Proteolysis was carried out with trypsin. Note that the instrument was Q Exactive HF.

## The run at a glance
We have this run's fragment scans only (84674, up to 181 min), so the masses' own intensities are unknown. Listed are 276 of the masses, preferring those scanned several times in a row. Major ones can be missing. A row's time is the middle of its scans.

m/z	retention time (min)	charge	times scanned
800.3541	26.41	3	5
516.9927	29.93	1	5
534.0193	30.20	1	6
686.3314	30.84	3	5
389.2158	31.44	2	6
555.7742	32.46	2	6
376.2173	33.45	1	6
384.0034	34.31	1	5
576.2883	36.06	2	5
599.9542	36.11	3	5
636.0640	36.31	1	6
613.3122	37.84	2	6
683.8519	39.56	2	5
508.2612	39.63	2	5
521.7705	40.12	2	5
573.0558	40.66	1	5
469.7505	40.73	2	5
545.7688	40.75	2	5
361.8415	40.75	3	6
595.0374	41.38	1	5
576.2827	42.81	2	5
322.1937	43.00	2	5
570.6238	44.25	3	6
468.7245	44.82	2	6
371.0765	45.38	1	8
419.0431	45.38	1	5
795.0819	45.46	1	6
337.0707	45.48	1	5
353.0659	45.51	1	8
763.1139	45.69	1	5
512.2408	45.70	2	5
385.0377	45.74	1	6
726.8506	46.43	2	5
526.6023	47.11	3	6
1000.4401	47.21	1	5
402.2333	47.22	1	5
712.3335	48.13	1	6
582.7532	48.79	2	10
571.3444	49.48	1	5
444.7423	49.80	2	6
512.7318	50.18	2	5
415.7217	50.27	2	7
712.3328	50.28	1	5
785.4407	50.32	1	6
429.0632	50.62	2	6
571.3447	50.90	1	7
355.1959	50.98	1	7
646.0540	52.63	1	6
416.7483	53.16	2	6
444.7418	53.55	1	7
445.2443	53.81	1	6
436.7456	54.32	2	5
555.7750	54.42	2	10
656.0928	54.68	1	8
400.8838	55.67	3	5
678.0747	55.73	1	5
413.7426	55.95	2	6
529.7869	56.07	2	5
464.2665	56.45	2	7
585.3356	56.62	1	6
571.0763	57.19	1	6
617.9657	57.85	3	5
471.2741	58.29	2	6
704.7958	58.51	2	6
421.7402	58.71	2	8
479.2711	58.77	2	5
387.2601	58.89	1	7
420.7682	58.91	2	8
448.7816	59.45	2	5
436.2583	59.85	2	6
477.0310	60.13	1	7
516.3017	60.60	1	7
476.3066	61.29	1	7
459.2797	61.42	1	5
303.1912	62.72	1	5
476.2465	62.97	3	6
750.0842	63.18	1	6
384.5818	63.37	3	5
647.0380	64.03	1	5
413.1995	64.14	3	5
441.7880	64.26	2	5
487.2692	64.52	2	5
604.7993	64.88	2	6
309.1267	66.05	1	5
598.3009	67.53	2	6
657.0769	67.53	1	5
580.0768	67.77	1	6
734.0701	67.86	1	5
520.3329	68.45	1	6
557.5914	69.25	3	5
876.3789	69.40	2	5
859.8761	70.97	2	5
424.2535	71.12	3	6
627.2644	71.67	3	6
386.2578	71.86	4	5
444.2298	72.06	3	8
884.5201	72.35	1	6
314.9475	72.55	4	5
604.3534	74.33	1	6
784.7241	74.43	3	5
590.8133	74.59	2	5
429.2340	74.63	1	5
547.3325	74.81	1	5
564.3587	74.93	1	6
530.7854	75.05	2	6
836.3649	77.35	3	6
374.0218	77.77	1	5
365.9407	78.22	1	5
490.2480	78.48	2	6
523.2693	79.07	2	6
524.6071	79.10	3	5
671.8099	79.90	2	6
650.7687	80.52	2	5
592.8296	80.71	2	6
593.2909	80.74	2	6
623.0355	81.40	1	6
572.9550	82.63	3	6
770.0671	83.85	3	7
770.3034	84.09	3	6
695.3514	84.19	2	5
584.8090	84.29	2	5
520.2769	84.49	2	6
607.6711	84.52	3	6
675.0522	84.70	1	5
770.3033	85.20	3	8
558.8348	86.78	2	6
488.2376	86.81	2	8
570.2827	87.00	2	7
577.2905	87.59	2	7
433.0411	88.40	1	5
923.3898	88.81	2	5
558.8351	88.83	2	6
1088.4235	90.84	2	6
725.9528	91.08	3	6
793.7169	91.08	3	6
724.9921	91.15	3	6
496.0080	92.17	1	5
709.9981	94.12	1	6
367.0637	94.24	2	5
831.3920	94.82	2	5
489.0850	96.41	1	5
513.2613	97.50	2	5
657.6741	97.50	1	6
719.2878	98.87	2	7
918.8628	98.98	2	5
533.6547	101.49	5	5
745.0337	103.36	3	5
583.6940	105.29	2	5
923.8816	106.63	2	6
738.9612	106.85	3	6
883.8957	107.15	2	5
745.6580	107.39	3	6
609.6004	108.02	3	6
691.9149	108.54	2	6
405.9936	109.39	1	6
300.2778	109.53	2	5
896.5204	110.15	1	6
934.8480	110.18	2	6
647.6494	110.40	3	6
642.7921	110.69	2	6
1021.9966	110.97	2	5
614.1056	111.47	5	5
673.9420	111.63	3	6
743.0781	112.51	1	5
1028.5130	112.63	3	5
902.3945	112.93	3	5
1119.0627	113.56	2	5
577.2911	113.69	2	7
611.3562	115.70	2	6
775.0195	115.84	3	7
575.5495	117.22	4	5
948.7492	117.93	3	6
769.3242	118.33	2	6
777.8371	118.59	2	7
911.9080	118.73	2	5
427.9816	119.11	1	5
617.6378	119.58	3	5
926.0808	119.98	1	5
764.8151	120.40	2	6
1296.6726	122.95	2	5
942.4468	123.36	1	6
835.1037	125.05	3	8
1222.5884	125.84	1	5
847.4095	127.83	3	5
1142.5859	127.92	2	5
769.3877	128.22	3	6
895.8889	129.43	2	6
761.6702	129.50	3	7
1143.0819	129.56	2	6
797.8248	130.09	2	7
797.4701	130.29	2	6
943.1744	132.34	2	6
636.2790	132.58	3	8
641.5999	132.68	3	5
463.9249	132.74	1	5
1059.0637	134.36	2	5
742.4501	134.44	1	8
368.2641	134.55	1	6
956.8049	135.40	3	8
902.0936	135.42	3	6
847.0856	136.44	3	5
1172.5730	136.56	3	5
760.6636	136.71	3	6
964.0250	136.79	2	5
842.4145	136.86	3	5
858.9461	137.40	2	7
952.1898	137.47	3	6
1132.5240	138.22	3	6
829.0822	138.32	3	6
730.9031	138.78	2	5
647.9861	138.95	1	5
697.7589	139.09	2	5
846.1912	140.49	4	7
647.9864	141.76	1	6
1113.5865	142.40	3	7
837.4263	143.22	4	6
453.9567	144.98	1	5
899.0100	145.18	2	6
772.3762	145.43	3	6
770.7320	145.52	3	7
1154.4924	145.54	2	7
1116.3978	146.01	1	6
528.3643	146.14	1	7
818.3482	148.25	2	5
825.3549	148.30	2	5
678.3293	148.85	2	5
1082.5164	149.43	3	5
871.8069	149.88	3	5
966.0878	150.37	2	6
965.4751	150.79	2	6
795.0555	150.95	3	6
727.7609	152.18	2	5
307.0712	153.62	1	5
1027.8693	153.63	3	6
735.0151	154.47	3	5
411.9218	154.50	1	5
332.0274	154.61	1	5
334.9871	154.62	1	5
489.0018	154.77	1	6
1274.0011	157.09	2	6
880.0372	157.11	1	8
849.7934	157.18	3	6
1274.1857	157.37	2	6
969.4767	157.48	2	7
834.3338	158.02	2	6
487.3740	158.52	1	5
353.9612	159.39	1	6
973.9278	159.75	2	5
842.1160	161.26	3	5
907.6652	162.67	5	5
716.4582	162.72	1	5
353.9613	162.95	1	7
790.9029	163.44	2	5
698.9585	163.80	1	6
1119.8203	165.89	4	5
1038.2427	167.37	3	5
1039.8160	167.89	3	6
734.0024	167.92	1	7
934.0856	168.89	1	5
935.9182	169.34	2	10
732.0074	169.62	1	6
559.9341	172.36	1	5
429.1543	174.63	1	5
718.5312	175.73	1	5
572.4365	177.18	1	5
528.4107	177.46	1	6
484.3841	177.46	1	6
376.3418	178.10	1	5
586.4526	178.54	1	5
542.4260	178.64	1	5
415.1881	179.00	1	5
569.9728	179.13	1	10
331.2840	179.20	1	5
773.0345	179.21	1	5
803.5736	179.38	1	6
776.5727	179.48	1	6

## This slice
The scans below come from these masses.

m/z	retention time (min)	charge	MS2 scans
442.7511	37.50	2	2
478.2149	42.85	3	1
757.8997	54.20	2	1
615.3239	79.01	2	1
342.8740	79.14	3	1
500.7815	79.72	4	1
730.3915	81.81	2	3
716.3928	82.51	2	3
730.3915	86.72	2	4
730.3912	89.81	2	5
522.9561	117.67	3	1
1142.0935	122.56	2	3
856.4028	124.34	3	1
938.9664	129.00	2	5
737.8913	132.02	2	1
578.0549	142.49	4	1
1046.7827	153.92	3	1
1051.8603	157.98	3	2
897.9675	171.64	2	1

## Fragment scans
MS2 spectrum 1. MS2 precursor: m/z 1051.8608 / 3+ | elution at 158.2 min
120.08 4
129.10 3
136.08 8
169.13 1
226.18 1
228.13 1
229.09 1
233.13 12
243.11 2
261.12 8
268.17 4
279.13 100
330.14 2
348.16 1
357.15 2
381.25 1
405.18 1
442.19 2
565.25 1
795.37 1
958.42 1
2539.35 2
Top hit: YPSYGLNYYQQKPVALINNQFLPYPY
Match confidence: about even
Lower-ranked matches: none found
Fragment ions:
| m/z | ion |
|---|---|
| 120.08 | Imm-F |
| 136.08 | Imm-Y |
| 228.13 | int. LN |
| 229.09 | int. NN |
| 233.13 | a(2) |
| 243.11 | b(2)-H2O |
| 261.12 | b(2) |
| 268.17 | int. PVA |
| 279.13 | y(2) |
| 330.14 | b(3)-H2O |
| 348.16 | b(3) |
| 357.15 | int. NNQ |
| 381.25 | int. PVAL |
| 405.18 | int. PSYG |
| 442.19 | y(3) |
| 795.37 | b(7) |
| 958.42 | b(8) |

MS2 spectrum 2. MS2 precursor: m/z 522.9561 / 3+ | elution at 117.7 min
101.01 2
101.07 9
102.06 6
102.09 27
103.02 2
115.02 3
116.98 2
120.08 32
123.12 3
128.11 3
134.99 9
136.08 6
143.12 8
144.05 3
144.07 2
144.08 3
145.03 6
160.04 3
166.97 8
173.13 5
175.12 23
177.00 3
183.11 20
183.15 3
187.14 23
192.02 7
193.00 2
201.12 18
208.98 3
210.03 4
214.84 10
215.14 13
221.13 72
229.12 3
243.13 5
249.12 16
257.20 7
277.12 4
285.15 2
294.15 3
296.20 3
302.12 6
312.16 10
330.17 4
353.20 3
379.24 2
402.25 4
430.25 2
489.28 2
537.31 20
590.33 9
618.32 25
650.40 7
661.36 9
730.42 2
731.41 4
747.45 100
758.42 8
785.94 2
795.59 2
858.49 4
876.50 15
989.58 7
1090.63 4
Top hit: TFEVTLEPLSFKR
Match confidence: almost certain
Lower-ranked matches: none found
Fragment ions:
| m/z | ion |
|---|---|
| 102.06 | Imm-E |
| 120.08 | Imm-F |
| 173.13 | int. VT-CO |
| 175.12 | y(1) |
| 183.11 | int. VT-H2O |
| 187.14 | int. TL-CO |
| 201.12 | int. VT |
| 215.14 | int. TL |
| 221.13 | a(2) |
| 229.12 | int. EV |
| 243.13 | int. LE |
| 249.12 | b(2) |
| 277.12 | int. FE |
| 312.16 | int. EVT-H2O |
| 330.17 | int. EVT |
| 537.31 | y(4) |
| 650.40 | y(5) |
| 730.42 | y(6)-NH3 |
| 747.45 | y(6) |
| 858.49 | y(7)-H2O |
| 876.50 | y(7) |
| 989.58 | y(8) |
| 1090.63 | y(9) |

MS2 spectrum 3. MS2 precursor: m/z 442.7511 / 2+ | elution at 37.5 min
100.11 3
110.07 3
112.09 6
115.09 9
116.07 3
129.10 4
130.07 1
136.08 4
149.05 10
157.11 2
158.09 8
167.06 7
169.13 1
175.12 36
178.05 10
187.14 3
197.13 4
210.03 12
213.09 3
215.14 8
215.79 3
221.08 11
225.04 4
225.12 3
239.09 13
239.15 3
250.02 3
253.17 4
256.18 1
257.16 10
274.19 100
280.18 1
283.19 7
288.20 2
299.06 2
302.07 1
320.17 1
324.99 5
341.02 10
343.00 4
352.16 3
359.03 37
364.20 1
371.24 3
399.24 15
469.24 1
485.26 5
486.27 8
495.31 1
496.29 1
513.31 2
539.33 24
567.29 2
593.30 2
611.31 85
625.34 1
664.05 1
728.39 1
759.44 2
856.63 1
Top hit: [+27.9949]-TIRPDVR
Match confidence: about even
Lower-ranked matches: T[+27.9949]IRPDVR (less likely)
The fragments leave the site open.
Fragment ions (top candidate):
| m/z | ion |
|---|---|
| 112.09 | Imm-R-NH3 |
| 157.11 | y(1)-H2O |
| 158.09 | y(1)-NH3 |
| 175.12 | y(1) |
| 213.09 | int. PD |
| 215.14 | a(2) |
| 225.12 | b(2)-H2O |
| 256.18 | y(2)-H2O |
| 257.16 | y(2)-NH3 |
| 274.19 | y(2) |
| 371.24 | a(3) |
| 399.24 | b(3) |
| 469.24 | y(4)-NH3 |
| 486.27 | y(4) |
| 496.29 | b(4) |
| 593.30 | b(5)-H2O |
| 611.31 | b(5) |
| 625.34 | y(5)-NH3 |

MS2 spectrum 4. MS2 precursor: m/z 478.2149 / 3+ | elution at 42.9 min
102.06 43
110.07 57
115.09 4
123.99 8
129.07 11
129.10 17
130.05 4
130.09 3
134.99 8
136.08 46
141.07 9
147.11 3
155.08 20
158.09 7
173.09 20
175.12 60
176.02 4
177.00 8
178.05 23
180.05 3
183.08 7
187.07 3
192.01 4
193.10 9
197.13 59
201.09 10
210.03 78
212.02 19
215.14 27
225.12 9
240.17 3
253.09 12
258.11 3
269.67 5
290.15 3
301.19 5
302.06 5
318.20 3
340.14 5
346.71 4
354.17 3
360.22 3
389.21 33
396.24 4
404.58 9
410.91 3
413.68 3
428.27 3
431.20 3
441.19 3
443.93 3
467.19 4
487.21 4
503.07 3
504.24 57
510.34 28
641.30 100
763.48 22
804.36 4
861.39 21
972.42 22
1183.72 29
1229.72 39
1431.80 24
Top hit: ELEAEGYHDVDR
Match confidence: almost certain
Lower-ranked matches: none found
Fragment ions:
| m/z | ion |
|---|---|
| 102.06 | a(1) |
| 110.07 | Imm-H |
| 136.08 | Imm-Y |
| 158.09 | y(1)-NH3 |
| 173.09 | int. EA-CO |
| 175.12 | y(1) |
| 183.08 | int. EA-H2O |
| 187.07 | int. EG |
| 201.09 | int. EA |
| 215.14 | a(2) |
| 225.12 | b(2)-H2O |
| 253.09 | int. HD |
| 258.11 | int. AEG |
| 290.15 | y(2) |
| 354.17 | b(3)-H2O |
| 389.21 | y(3) |
| 431.20 | y(7)^2+ |
| 467.19 | int. HDVD |
| 487.21 | y(4)-NH3 |
| 504.24 | y(4) |
| 641.30 | y(5) |
| 804.36 | y(6) |
| 861.39 | y(7) |
| 972.42 | y(8)-H2O |

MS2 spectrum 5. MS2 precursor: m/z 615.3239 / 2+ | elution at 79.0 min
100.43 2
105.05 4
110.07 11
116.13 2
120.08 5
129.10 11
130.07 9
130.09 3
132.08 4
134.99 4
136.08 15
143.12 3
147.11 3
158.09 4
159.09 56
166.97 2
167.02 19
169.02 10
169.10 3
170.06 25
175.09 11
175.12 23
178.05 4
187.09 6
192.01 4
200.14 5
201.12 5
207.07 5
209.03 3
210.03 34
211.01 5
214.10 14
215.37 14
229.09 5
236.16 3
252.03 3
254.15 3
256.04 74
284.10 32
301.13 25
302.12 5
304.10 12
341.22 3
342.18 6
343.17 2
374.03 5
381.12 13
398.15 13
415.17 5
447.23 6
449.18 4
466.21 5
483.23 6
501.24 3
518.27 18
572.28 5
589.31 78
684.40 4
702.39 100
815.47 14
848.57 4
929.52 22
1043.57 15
Top hit: WNNLLAASNAR
Match confidence: almost certain
Lower-ranked matches: none found
Fragment ions:
| m/z | ion |
|---|---|
| 158.09 | y(1)-NH3 |
| 159.09 | Imm-W |
| 175.12 | y(1) |
| 229.09 | int. NN |
| 284.10 | b(2)-NH3 |
| 301.13 | b(2) |
| 341.22 | int. NLL |
| 342.18 | int. NNL |
| 343.17 | y(3)-NH3 |
| 398.15 | b(3)-NH3 |
| 415.17 | b(3) |
| 447.23 | y(4) |
| 501.24 | y(5)-NH3 |
| 518.27 | y(5) |
| 572.28 | y(6)-NH3 |
| 589.31 | y(6) |
| 702.39 | y(7) |
| 815.47 | y(8) |
| 929.52 | y(9) |
| 1043.57 | y(10) |

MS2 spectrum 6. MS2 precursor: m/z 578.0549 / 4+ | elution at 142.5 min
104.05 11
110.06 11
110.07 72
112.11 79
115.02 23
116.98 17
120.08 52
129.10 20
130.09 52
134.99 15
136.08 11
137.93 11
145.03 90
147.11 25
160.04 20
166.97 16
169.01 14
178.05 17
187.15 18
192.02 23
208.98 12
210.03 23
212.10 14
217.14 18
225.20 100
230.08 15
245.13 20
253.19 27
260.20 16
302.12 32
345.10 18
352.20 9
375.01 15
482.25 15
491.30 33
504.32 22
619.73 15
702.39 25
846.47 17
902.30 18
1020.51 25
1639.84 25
Top hit: [+26.0157]-IITHPNFNGNTLDNDIMLIK
Match confidence: highly likely
Lower-ranked matches: none found
Fragment ions:
| m/z | ion |
|---|---|
| 104.05 | Imm-M |
| 110.07 | Imm-H |
| 112.11 | a(1) |
| 120.08 | Imm-F |
| 129.10 | y(1)-H2O |
| 130.09 | y(1)-NH3 |
| 147.11 | y(1) |
| 187.15 | y(3)^2+ |
| 212.10 | int. PN |
| 217.14 | int. IM-CO |
| 225.20 | a(2) |
| 230.08 | int. DN |
| 245.13 | int. IM |
| 253.19 | b(2) |
| 260.20 | y(2) |
| 345.10 | int. DND |
| 482.25 | b(8)^2+ |
| 491.30 | b(4) |
| 504.32 | y(4) |
| 702.39 | b(6) |
| 846.47 | y(7) |
| 1020.51 | b(9) |

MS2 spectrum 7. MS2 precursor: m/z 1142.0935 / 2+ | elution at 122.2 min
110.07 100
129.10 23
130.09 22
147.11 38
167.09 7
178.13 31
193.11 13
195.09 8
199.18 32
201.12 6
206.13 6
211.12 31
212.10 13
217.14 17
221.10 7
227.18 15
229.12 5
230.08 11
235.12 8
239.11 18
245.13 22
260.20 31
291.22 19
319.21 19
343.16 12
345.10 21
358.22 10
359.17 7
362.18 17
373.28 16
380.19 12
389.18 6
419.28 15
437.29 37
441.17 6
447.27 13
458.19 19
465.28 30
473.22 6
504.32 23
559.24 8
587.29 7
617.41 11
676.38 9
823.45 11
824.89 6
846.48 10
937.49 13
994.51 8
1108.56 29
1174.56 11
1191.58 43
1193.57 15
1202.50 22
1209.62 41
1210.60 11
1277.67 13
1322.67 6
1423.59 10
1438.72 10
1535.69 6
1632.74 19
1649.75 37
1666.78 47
Against scan 6, the neutral mass is about 26.02 Da lighter. Shared peaks include that scan's y(1), y(2), y(4) and y(7). Moved by the same mass: scan 6's b(2) to 227.18, b(4) to 465.28, b(6) to 676.38, b(9) to 994.51.
Top hit: IITHPNFNGNTLDNDIMLIK
Match confidence: almost certain
Lower-ranked matches: none found
Fragment ions:
| m/z | ion |
|---|---|
| 110.07 | Imm-H |
| 129.10 | y(1)-H2O |
| 130.09 | y(1)-NH3 |
| 147.11 | y(1) |
| 199.18 | a(2) |
| 201.12 | int. LD-CO |
| 211.12 | int. TH-CO |
| 212.10 | int. PN |
| 217.14 | int. IM-CO |
| 221.10 | int. TH-H2O |
| 227.18 | b(2) |
| 229.12 | int. LD |
| 230.08 | int. DN |
| 235.12 | int. HP |
| 239.11 | int. TH |
| 245.13 | int. IM |
| 260.20 | y(2) |
| 343.16 | int. LDN |
| 345.10 | int. DND |
| 358.22 | int. IML |
| 359.17 | int. PNF |
| 373.28 | y(3) |
| 437.29 | a(4) |
| 447.27 | b(4)-H2O |
| 458.19 | int. LDND |
| 465.28 | b(4) |
| 504.32 | y(4) |
| 617.41 | y(5) |
| 676.38 | b(6) |
| 823.45 | b(7) |
| 824.89 | b(15)-H2O^2+ |
| 846.48 | y(7) |
| 937.49 | b(8) |
| 994.51 | b(9) |
| 1108.56 | b(10) |
| 1191.58 | b(11)-H2O |
| 1209.62 | b(11) |
| 1322.67 | b(12) |
| 1649.75 | b(15)-NH3 |
| 1666.78 | b(15) |

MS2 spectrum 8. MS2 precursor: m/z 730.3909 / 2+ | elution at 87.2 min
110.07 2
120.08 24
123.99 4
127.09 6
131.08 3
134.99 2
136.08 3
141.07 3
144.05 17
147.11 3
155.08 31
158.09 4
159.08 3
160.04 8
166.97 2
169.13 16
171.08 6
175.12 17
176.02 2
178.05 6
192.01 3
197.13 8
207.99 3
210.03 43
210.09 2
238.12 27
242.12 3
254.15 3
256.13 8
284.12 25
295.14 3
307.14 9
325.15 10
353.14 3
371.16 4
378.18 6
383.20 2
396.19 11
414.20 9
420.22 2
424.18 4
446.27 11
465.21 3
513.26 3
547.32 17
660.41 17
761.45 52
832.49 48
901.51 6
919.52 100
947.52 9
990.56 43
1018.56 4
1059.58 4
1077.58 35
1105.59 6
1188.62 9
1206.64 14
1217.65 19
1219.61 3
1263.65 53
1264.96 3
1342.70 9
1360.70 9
Top hit: VPGT[+27.9949]SASATLTGLTR
Match confidence: highly likely
Lower-ranked matches: none found
Fragment ions:
| m/z | ion |
|---|---|
| 127.09 | int. PG-CO |
| 131.08 | int. SA-CO |
| 141.07 | int. SA-H2O |
| 155.08 | int. PG |
| 158.09 | y(1)-NH3 |
| 159.08 | int. SA |
| 169.13 | a(2) |
| 175.12 | y(1) |
| 197.13 | b(2) |
| 254.15 | b(3) |
| 284.12 | int. PGT[+27.9949] |
| 371.16 | int. PGT[+27.9949]S |
| 383.20 | b(4) |
| 446.27 | y(4) |
| 547.32 | y(5) |
| 660.41 | y(6) |
| 761.45 | y(7) |
| 832.49 | y(8) |
| 901.51 | y(9)-H2O |
| 919.52 | y(9) |
| 990.56 | y(10) |
| 1059.58 | y(11)-H2O |
| 1077.58 | y(11) |
| 1188.62 | y(12)-H2O |
| 1206.64 | y(12) |
| 1263.65 | y(13) |
| 1342.70 | y(14)-H2O |
| 1360.70 | y(14) |

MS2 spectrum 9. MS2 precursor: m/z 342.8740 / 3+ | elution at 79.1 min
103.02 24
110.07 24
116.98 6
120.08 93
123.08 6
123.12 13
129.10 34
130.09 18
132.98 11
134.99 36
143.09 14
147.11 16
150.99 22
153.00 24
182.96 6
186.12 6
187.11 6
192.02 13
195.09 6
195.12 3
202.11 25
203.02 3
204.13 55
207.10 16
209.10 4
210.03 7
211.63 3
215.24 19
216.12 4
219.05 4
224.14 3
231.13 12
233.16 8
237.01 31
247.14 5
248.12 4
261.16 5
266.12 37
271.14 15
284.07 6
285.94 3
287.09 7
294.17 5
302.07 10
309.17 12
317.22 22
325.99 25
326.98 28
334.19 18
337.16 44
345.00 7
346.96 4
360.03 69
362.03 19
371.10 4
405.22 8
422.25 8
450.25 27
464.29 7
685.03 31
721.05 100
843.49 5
Top hit: AGHAILFLGK
Match confidence: almost certain
Lower-ranked matches: none found
Fragment ions:
| m/z | ion |
|---|---|
| 110.07 | Imm-H |
| 120.08 | Imm-F |
| 129.10 | y(1)-H2O |
| 130.09 | y(1)-NH3 |
| 147.11 | y(1) |
| 186.12 | y(2)-H2O |
| 187.11 | y(2)-NH3 |
| 204.13 | y(2) |
| 248.12 | b(3)-H2O |
| 266.12 | b(3) |
| 309.17 | a(4) |
| 317.22 | y(3) |
| 337.16 | b(4) |
| 422.25 | a(5) |
| 450.25 | b(5) |
| 464.29 | y(4) |

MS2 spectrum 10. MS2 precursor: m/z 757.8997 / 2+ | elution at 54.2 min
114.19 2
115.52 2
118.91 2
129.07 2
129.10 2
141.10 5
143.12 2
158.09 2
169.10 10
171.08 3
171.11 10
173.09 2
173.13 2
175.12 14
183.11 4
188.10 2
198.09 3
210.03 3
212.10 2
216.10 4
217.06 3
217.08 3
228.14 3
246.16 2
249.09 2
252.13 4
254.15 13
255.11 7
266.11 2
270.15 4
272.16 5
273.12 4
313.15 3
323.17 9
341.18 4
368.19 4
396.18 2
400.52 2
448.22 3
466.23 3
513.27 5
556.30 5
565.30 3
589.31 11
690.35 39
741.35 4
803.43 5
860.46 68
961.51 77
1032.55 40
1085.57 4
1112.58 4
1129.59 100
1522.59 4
Top hit: LGTNPATGLTSQQAR
Match confidence: almost certain
Lower-ranked matches: none found
Fragment ions:
| m/z | ion |
|---|---|
| 141.10 | int. PA-CO |
| 143.12 | a(2) |
| 158.09 | y(1)-NH3 |
| 169.10 | int. PA |
| 171.11 | b(2) |
| 173.09 | int. AT |
| 175.12 | y(1) |
| 188.10 | int. TN-CO |
| 198.09 | int. TN-H2O |
| 212.10 | int. NP |
| 216.10 | int. TN |
| 246.16 | y(2) |
| 252.13 | int. PAT-H2O |
| 254.15 | b(3)-H2O |
| 255.11 | int. GTN-H2O |
| 270.15 | int. PAT |
| 272.16 | b(3) |
| 273.12 | int. GTN |
| 313.15 | int. TNP |
| 368.19 | b(4)-H2O |
| 466.23 | b(5)-NH3 |
| 556.30 | y(11)-H2O^2+ |
| 565.30 | y(11)^2+ |
| 589.31 | y(5) |
| 690.35 | y(6) |
| 803.43 | y(7) |
| 860.46 | y(8) |
| 961.51 | y(9) |
| 1032.55 | y(10) |
| 1112.58 | y(11)-NH3 |
| 1129.59 | y(11) |

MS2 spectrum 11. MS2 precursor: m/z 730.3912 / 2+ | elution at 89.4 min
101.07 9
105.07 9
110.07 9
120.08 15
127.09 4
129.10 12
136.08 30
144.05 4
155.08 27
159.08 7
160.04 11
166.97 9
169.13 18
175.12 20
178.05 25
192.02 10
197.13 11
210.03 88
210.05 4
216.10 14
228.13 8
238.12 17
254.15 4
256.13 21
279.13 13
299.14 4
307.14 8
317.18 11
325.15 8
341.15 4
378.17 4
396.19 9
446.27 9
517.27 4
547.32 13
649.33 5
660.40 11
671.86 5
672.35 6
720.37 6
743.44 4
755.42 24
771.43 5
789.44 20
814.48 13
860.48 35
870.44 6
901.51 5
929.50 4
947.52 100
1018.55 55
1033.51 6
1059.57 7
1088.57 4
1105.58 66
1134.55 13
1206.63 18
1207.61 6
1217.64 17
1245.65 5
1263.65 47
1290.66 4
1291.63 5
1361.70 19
The same precursor as scan 8, but 2 min later. A modification may sit on another residue here, which would move the fragments between the two sites. The peaks in common include that scan's b(2), b(3), y(1), y(4), y(5), y(6), y(12) and y(13).
Top hit: VPGTSASAT[+27.9949]LTGLTR
Match confidence: highly likely
Lower-ranked matches: none found
Fragment ions:
| m/z | ion |
|---|---|
| 127.09 | int. PG-CO |
| 155.08 | int. PG |
| 159.08 | int. GT |
| 169.13 | a(2) |
| 175.12 | y(1) |
| 197.13 | b(2) |
| 238.12 | int. PGT-H2O |
| 254.15 | b(3) |
| 256.13 | int. PGT |
| 446.27 | y(4) |
| 547.32 | y(5) |
| 660.40 | y(6) |
| 672.35 | y(14)-NH3^2+ |
| 771.43 | y(7)-H2O |
| 789.44 | y(7) |
| 860.48 | y(8) |
| 929.50 | y(9)-H2O |
| 947.52 | y(9) |
| 1018.55 | y(10) |
| 1088.57 | y(11)-NH3 |
| 1105.58 | y(11) |
| 1206.63 | y(12) |
| 1245.65 | y(13)-H2O |
| 1263.65 | y(13) |

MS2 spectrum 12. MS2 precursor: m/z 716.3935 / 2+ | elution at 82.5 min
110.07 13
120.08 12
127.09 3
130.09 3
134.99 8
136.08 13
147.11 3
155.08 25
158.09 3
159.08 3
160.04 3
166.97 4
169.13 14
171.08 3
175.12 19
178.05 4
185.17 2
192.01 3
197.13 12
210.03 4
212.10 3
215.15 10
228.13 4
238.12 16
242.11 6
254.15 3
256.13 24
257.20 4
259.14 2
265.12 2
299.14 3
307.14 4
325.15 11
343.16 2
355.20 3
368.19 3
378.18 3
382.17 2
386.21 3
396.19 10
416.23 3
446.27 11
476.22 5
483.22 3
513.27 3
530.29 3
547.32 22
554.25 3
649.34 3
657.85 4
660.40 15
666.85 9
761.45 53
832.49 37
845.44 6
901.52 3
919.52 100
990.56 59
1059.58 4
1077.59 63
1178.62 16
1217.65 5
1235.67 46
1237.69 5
Against scan 8, this peptide measures about 27.99 Da lighter. The peaks in common include that scan's y(4), y(5), y(6), y(7), y(8), y(9), y(10) and y(11). Moved by the same mass: scan 8's b(4) to 355.20, y(12) to 1178.62, y(13) to 1235.67.
Top hit: VPGTSASATLTGLTR
Match confidence: almost certain
Lower-ranked matches: none found
Fragment ions:
| m/z | ion |
|---|---|
| 127.09 | int. PG-CO |
| 155.08 | int. PG |
| 158.09 | y(1)-NH3 |
| 159.08 | int. GT |
| 169.13 | a(2) |
| 175.12 | y(1) |
| 197.13 | b(2) |
| 238.12 | int. PGT-H2O |
| 254.15 | b(3) |
| 256.13 | int. PGT |
| 259.14 | y(2)-NH3 |
| 343.16 | int. PGTS |
| 355.20 | b(4) |
| 446.27 | y(4) |
| 513.27 | b(6) |
| 530.29 | y(5)-NH3 |
| 547.32 | y(5) |
| 657.85 | y(14)-H2O^2+ |
| 660.40 | y(6) |
| 666.85 | y(14)^2+ |
| 761.45 | y(7) |
| 832.49 | y(8) |
| 901.52 | y(9)-H2O |
| 919.52 | y(9) |
| 990.56 | y(10) |
| 1059.58 | y(11)-H2O |
| 1077.59 | y(11) |
| 1178.62 | y(12) |
| 1217.65 | y(13)-H2O |
| 1235.67 | y(13) |

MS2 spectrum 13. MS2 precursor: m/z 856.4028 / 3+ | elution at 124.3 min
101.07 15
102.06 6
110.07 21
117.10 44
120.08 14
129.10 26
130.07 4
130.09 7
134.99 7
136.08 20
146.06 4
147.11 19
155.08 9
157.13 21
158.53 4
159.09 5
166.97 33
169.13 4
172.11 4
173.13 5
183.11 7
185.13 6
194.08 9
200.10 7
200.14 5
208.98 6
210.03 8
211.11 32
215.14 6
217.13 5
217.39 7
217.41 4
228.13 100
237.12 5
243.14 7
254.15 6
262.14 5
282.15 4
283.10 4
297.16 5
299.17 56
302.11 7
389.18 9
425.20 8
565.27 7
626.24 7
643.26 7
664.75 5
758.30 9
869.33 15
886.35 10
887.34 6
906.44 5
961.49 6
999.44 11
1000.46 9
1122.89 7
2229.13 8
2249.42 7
Top hit: VQALEEANNDLENKIQDW[+31.9898]YDK
Match confidence: about even
Lower-ranked matches: none found
Fragment ions:
| m/z | ion |
|---|---|
| 101.07 | Imm-Q |
| 102.06 | Imm-E |
| 129.10 | y(1)-H2O |
| 130.09 | y(1)-NH3 |
| 136.08 | Imm-Y |
| 147.11 | y(1) |
| 157.13 | int. AL-CO |
| 159.09 | Imm-W |
| 172.11 | int. QA-CO |
| 185.13 | int. AL |
| 200.10 | int. QA |
| 200.14 | a(2) |
| 211.11 | b(2)-NH3 |
| 215.14 | int. LE-CO |
| 228.13 | b(2) |
| 243.14 | int. LE |
| 262.14 | y(2) |
| 282.15 | b(3)-NH3 |
| 299.17 | b(3) |
| 425.20 | y(3) |
| 626.24 | y(4)-NH3 |
| 758.30 | y(5) |
| 869.33 | y(6)-NH3 |
| 886.35 | y(6) |
| 999.44 | y(7) |

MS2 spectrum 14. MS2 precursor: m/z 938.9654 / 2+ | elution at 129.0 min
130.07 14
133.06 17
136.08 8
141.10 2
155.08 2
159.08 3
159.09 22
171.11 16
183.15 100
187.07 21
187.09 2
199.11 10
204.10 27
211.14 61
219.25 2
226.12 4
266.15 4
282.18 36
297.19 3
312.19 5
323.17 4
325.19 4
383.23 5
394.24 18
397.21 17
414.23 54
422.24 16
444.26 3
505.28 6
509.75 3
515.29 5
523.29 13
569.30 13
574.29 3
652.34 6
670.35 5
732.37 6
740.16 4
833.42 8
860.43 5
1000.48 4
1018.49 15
Top hit: TPPAGVFYQGWSATPIAN
Match confidence: almost certain
Lower-ranked matches: none found
Fragment ions:
| m/z | ion |
|---|---|
| 133.06 | y(1) |
| 136.08 | Imm-Y |
| 159.08 | int. SA |
| 159.09 | Imm-W |
| 171.11 | a(2) |
| 183.15 | int. PI-CO |
| 187.07 | y(2)-NH3 |
| 199.11 | b(2) |
| 204.10 | y(2) |
| 211.14 | int. PI |
| 226.12 | int. PAG |
| 266.15 | int. PPA |
| 282.18 | int. PIA |
| 312.19 | int. TPI |
| 323.17 | int. PPAG |
| 325.19 | int. PAGV |
| 383.23 | int. ATPI |
| 397.21 | y(4)-NH3 |
| 414.23 | y(4) |
| 422.24 | int. PPAGV |
| 505.28 | b(6)-H2O |
| 515.29 | y(5) |
| 523.29 | b(6) |
| 569.30 | y(6)-NH3 |
| 652.34 | b(7)-H2O |
| 670.35 | b(7) |
| 833.42 | b(8) |
| 1000.48 | b(10)-H2O |
| 1018.49 | b(10) |

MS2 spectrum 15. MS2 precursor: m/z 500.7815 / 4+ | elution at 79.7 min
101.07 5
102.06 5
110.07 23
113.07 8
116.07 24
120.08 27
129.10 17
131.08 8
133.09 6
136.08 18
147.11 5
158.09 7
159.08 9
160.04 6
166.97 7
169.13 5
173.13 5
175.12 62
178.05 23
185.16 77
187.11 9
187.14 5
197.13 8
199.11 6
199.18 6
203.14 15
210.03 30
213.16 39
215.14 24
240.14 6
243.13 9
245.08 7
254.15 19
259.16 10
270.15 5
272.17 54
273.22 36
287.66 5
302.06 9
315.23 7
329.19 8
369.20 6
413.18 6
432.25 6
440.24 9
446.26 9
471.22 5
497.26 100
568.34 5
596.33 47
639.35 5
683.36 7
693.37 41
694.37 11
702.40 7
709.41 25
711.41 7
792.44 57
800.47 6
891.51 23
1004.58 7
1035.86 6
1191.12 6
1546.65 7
Top hit: GTLEPVQRPDVVLVGAGHR
Match confidence: almost certain
Lower-ranked matches: none found
Fragment ions:
| m/z | ion |
|---|---|
| 101.07 | Imm-Q |
| 102.06 | Imm-E |
| 110.07 | Imm-H |
| 131.08 | a(2) |
| 158.09 | y(1)-NH3 |
| 159.08 | b(2) |
| 175.12 | y(1) |
| 254.15 | b(3)-H2O |
| 369.20 | y(3) |
| 440.24 | y(4) |
| 497.26 | y(5) |
| 596.33 | y(6) |
| 693.37 | int. PVQRPD |
| 702.40 | y(13)^2+ |
| 709.41 | y(7) |

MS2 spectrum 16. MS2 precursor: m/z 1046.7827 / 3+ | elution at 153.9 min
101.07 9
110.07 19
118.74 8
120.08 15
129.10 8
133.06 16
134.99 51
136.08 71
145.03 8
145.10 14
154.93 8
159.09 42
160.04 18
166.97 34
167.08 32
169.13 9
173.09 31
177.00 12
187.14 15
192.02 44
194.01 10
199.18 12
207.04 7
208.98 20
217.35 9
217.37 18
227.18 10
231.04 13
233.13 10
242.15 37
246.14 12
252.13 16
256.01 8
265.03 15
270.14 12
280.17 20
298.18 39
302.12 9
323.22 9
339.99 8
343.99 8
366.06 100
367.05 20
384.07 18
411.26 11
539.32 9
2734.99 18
Top hit: TAPFFGTGEGPSAGHSMADEDEEEWLHFS
Match confidence: about even
Lower-ranked matches: none found
Fragment ions:
| m/z | ion |
|---|---|
| 110.07 | Imm-H |
| 120.08 | Imm-F |
| 145.10 | a(2) |
| 159.09 | Imm-W |
| 173.09 | b(2) |
| 242.15 | a(3) |
| 252.13 | y(4)^2+ |
| 270.14 | b(3) |

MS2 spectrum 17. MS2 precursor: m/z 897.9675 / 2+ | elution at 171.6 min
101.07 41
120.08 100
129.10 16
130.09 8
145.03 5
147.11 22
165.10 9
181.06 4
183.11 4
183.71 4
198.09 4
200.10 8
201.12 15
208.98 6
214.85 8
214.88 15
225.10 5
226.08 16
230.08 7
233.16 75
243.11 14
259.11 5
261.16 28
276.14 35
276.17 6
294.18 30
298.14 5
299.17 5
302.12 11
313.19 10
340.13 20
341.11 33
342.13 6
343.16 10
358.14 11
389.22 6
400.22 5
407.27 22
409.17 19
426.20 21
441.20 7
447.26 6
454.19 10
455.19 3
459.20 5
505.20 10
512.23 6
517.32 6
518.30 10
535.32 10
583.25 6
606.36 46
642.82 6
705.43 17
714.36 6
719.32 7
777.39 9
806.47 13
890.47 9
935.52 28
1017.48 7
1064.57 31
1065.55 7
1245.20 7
Top hit: IFQNDIEETVAQLFK
Match confidence: almost certain
Lower-ranked matches: none found
Fragment ions:
| m/z | ion |
|---|---|
| 101.07 | Imm-Q |
| 120.08 | Imm-F |
| 129.10 | y(1)-H2O |
| 130.09 | y(1)-NH3 |
| 147.11 | y(1) |
| 183.11 | int. TV-H2O |
| 200.10 | int. AQ |
| 201.12 | int. TV |
| 230.08 | int. ND |
| 233.16 | a(2) |
| 243.11 | int. QN |
| 261.16 | b(2) |
| 276.14 | int. FQ |
| 294.18 | y(2) |
| 299.17 | int. VAQ |
| 313.19 | int. AQL |
| 343.16 | int. NDI |
| 358.14 | int. QND |
| 389.22 | b(3) |
| 400.22 | int. TVAQ |
| 407.27 | y(3) |
| 505.20 | int. FQND |
| 517.32 | y(4)-H2O |
| 518.30 | y(4)-NH3 |
| 535.32 | y(4) |
| 606.36 | y(5) |
| 705.43 | y(6) |
| 806.47 | y(7) |
| 935.52 | y(8) |
| 1064.57 | y(9) |

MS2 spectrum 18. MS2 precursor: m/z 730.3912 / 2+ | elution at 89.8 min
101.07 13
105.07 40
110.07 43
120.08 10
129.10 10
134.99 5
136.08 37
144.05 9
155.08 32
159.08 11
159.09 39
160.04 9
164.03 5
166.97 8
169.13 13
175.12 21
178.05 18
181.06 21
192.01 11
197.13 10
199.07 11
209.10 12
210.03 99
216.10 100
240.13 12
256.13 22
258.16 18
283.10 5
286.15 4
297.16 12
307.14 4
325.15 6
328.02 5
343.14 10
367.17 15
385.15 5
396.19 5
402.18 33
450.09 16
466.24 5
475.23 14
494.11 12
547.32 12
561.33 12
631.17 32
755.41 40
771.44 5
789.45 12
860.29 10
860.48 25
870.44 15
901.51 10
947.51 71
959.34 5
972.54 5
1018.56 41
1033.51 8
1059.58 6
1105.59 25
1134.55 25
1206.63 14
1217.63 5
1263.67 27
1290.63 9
Same precursor as scan 11 and at about the same time. The peaks in common include that scan's y(5), y(7), y(8), y(9), y(10), y(11), y(12) and y(13).
Top hit: VPGTSASAT[+27.9949]LTGLTR
Match confidence: highly likely
Lower-ranked matches: none found
Fragment ions:
| m/z | ion |
|---|---|
| 169.13 | a(2) |
| 175.12 | y(1) |
| 197.13 | b(2) |
| 256.13 | int. PGT |
| 258.16 | y(2)-H2O |
| 547.32 | y(5) |
| 771.44 | y(7)-H2O |
| 789.45 | y(7) |
| 860.48 | y(8) |
| 947.51 | y(9) |
| 1018.56 | y(10) |
| 1105.59 | y(11) |
| 1206.63 | y(12) |
| 1263.67 | y(13) |

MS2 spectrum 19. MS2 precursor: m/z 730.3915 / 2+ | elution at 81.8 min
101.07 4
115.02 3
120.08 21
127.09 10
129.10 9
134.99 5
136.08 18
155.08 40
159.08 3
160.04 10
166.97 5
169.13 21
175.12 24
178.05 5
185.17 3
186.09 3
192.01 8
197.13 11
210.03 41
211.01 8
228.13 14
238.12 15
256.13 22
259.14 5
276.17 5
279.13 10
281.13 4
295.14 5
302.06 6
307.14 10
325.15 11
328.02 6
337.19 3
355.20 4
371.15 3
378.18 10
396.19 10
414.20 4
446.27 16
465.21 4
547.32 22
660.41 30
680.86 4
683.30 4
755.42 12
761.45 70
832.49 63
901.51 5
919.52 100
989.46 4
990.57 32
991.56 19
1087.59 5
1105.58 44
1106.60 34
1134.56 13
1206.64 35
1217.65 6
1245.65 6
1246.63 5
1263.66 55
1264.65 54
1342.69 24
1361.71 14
The same precursor as scan 11, but 8 min earlier. A modification may sit on another residue here, which would move the fragments between the two sites. Shared peaks include scan 11's b(2), y(1), y(4), y(5), y(6), y(11), y(12) and y(13).
Top hit: VPGTS[+27.9949]ASATLTGLTR
Match confidence: highly likely
Lower-ranked matches: none found
Fragment ions:
| m/z | ion |
|---|---|
| 127.09 | int. PG-CO |
| 155.08 | int. PG |
| 159.08 | int. GT |
| 169.13 | a(2) |
| 175.12 | y(1) |
| 197.13 | b(2) |
| 238.12 | int. PGT-H2O |
| 256.13 | int. PGT |
| 259.14 | y(2)-NH3 |
| 276.17 | y(2) |
| 337.19 | b(4)-H2O |
| 355.20 | b(4) |
| 371.15 | int. PGTS[+27.9949] |
| 446.27 | y(4) |
| 547.32 | y(5) |
| 660.41 | y(6) |
| 680.86 | y(14)^2+ |
| 761.45 | y(7) |
| 832.49 | y(8) |
| 901.51 | y(9)-H2O |
| 919.52 | y(9) |
| 990.57 | y(10) |
| 1105.58 | y(11) |
| 1206.64 | y(12) |
| 1245.65 | y(13)-H2O |
| 1246.63 | y(13)-NH3 |
| 1263.66 | y(13) |
| 1342.69 | y(14)-H2O |

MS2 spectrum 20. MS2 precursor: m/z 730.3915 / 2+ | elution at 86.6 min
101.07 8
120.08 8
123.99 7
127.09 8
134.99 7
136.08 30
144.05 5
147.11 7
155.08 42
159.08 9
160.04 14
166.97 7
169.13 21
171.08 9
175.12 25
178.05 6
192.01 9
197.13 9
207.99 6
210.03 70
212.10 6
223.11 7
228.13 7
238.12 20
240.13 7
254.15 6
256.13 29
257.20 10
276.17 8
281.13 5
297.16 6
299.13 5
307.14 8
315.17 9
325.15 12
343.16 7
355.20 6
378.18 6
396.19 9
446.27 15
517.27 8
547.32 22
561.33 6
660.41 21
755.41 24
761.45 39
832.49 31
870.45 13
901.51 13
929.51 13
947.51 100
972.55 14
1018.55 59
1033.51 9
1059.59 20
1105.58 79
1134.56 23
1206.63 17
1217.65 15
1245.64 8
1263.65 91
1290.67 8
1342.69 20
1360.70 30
The same precursor as scan 19, but 5 min later. A modification may sit on another residue here, which would move the fragments between the two sites. The peaks in common include that scan's y(4), y(5), y(6), y(7), y(8), y(11), y(12) and y(13).
Top hit: VPGTSAS[+27.9949]ATLTGLTR
Match confidence: highly likely
Lower-ranked matches: none found
Fragment ions:
| m/z | ion |
|---|---|
| 127.09 | int. PG-CO |
| 155.08 | int. PG |
| 159.08 | int. GT |
| 169.13 | a(2) |
| 175.12 | y(1) |
| 197.13 | b(2) |
| 238.12 | int. PGT-H2O |
| 254.15 | b(3) |
| 256.13 | int. PGT |
| 276.17 | y(2) |
| 343.16 | int. PGTS |
| 355.20 | b(4) |
| 446.27 | y(4) |
| 547.32 | y(5) |
| 660.41 | y(6) |
| 761.45 | y(7) |
| 832.49 | y(8) |
| 929.51 | y(9)-H2O |
| 947.51 | y(9) |
| 1018.55 | y(10) |
| 1105.58 | y(11) |
| 1206.63 | y(12) |
| 1245.64 | y(13)-H2O |
| 1263.65 | y(13) |
| 1342.69 | y(14)-H2O |
| 1360.70 | y(14) |

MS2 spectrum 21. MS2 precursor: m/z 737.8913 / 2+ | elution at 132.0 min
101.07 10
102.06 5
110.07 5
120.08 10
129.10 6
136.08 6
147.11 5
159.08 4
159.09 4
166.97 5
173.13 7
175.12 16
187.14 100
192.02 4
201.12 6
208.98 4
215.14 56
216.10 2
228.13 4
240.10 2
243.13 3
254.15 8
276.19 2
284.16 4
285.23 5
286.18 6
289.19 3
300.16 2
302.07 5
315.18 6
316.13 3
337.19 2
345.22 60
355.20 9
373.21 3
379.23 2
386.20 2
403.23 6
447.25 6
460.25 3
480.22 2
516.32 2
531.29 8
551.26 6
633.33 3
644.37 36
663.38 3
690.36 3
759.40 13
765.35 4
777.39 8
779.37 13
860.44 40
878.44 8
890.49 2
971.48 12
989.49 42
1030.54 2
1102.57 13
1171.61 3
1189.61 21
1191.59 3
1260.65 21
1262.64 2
Top hit: TLASLETDLADGLR
Match confidence: almost certain
Lower-ranked matches: none found
Fragment ions:
| m/z | ion |
|---|---|
| 102.06 | Imm-E |
| 159.08 | int. AS |
| 173.13 | int. SL-CO |
| 175.12 | y(1) |
| 187.14 | a(2) |
| 201.12 | int. SL |
| 215.14 | b(2) |
| 243.13 | int. LE |
| 286.18 | b(3) |
| 345.22 | y(3) |
| 355.20 | b(4)-H2O |
| 373.21 | b(4) |
| 460.25 | y(4) |
| 531.29 | y(5) |
| 644.37 | y(6) |
| 759.40 | y(7) |
| 860.44 | y(8) |
| 971.48 | y(9)-H2O |
| 989.49 | y(9) |
| 1102.57 | y(10) |
| 1171.61 | y(11)-H2O |
| 1189.61 | y(11) |
| 1260.65 | y(12) |
Probably mixed in: LGEHNIDVLEGNEQFINAAK/3 at m/z 737.71, with y(1) 147.11, y(3) 289.19, b(3) 300.16, y(4) 403.23, b(5) 551.26, y(6) 663.38, b(7) 779.37, b(8) 878.44

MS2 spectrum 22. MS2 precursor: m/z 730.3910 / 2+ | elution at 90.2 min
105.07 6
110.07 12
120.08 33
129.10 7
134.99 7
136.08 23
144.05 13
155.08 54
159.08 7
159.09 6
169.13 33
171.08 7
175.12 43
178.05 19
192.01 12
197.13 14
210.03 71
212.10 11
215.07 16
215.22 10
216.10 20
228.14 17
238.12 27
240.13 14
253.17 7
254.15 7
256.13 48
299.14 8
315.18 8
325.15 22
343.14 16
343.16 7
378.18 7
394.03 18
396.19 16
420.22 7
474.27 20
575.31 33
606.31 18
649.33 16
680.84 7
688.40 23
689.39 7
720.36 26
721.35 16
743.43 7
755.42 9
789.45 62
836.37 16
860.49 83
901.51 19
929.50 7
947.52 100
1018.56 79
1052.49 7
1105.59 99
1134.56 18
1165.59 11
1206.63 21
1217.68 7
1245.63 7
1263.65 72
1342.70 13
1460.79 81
The same precursor as scan 8, but 3 min later. A modification may sit on another residue here, which would move the fragments between the two sites. Shared peaks include that scan's b(2), b(3), y(1), y(12) and y(13).
Top hit: VPGTSASATLTGLT[+27.9949]R
Match confidence: highly likely
Lower-ranked matches: none found
Fragment ions:
| m/z | ion |
|---|---|
| 155.08 | int. PG |
| 159.08 | int. GT |
| 169.13 | a(2) |
| 175.12 | y(1) |
| 197.13 | b(2) |
| 238.12 | int. PGT-H2O |
| 254.15 | b(3) |
| 256.13 | int. PGT |
| 343.16 | int. PGTS |
| 474.27 | y(4) |
| 575.31 | y(5) |
| 688.40 | y(6) |
| 789.45 | y(7) |
| 860.49 | y(8) |
| 929.50 | y(9)-H2O |
| 947.52 | y(9) |
| 1018.56 | y(10) |
| 1105.59 | y(11) |
| 1206.63 | y(12) |
| 1245.63 | y(13)-H2O |
| 1263.65 | y(13) |
| 1342.70 | y(14)-H2O |

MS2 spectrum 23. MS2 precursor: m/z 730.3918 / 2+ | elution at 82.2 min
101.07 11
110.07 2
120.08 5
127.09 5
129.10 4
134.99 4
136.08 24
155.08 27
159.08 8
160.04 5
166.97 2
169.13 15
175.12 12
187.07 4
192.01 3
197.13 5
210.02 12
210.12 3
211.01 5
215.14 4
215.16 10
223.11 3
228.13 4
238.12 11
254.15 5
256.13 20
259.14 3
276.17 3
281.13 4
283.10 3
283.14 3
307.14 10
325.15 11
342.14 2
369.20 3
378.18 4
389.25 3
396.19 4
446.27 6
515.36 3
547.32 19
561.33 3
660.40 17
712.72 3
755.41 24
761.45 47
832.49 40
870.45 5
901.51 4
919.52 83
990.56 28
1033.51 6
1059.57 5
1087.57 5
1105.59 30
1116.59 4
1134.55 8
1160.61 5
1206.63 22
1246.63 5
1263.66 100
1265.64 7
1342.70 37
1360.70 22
The same precursor as scan 19 and at about the same time. Recurring here: that scan's y(6), y(7), y(8), y(9), y(10), y(11), y(12) and y(13).
Top hit: VPGTS[+27.9949]ASATLTGLTR
Match confidence: highly likely
Lower-ranked matches: none found
Fragment ions:
| m/z | ion |
|---|---|
| 127.09 | int. PG-CO |
| 155.08 | int. PG |
| 159.08 | int. GT |
| 169.13 | a(2) |
| 175.12 | y(1) |
| 187.07 | int. S[+27.9949]A |
| 197.13 | b(2) |
| 215.14 | int. TL |
| 238.12 | int. PGT-H2O |
| 254.15 | b(3) |
| 256.13 | int. PGT |
| 259.14 | y(2)-NH3 |
| 276.17 | y(2) |
| 389.25 | y(3) |
| 446.27 | y(4) |
| 547.32 | y(5) |
| 660.40 | y(6) |
| 761.45 | y(7) |
| 832.49 | y(8) |
| 901.51 | y(9)-H2O |
| 919.52 | y(9) |
| 990.56 | y(10) |
| 1087.57 | y(11)-H2O |
| 1105.59 | y(11) |
| 1206.63 | y(12) |
| 1246.63 | y(13)-NH3 |
| 1263.66 | y(13) |
| 1342.70 | y(14)-H2O |
| 1360.70 | y(14) |

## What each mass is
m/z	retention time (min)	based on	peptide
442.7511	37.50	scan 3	[+27.9949]-TIRPDVR (site uncertain)
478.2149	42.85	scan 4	ELEAEGYHDVDR
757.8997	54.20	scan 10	LGTNPATGLTSQQAR
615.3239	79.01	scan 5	WNNLLAASNAR
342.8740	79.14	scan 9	AGHAILFLGK
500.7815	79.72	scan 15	GTLEPVQRPDVVLVGAGHR
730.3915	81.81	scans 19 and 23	VPGTS[+27.9949]ASATLTGLTR
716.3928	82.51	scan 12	VPGTSASATLTGLTR
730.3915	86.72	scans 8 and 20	VPGTSAS[+27.9949]ATLTGLTR
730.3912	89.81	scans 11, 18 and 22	VPGTSASAT[+27.9949]LTGLTR
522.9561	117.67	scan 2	TFEVTLEPLSFKR
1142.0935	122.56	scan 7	IITHPNFNGNTLDNDIMLIK
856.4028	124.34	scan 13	VQALEEANNDLENKIQDW[+31.9898]YDK (only a guess)
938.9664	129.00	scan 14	TPPAGVFYQGWSATPIAN
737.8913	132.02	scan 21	TLASLETDLADGLR
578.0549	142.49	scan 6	[+26.0157]-IITHPNFNGNTLDNDIMLIK
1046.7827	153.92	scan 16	TAPFFGTGEGPSAGHSMADEDEEEWLHFS (uncertain)
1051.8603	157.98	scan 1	YPSYGLNYYQQKPVALINNQFLPYPY (uncertain)
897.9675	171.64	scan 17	IFQNDIEETVAQLFK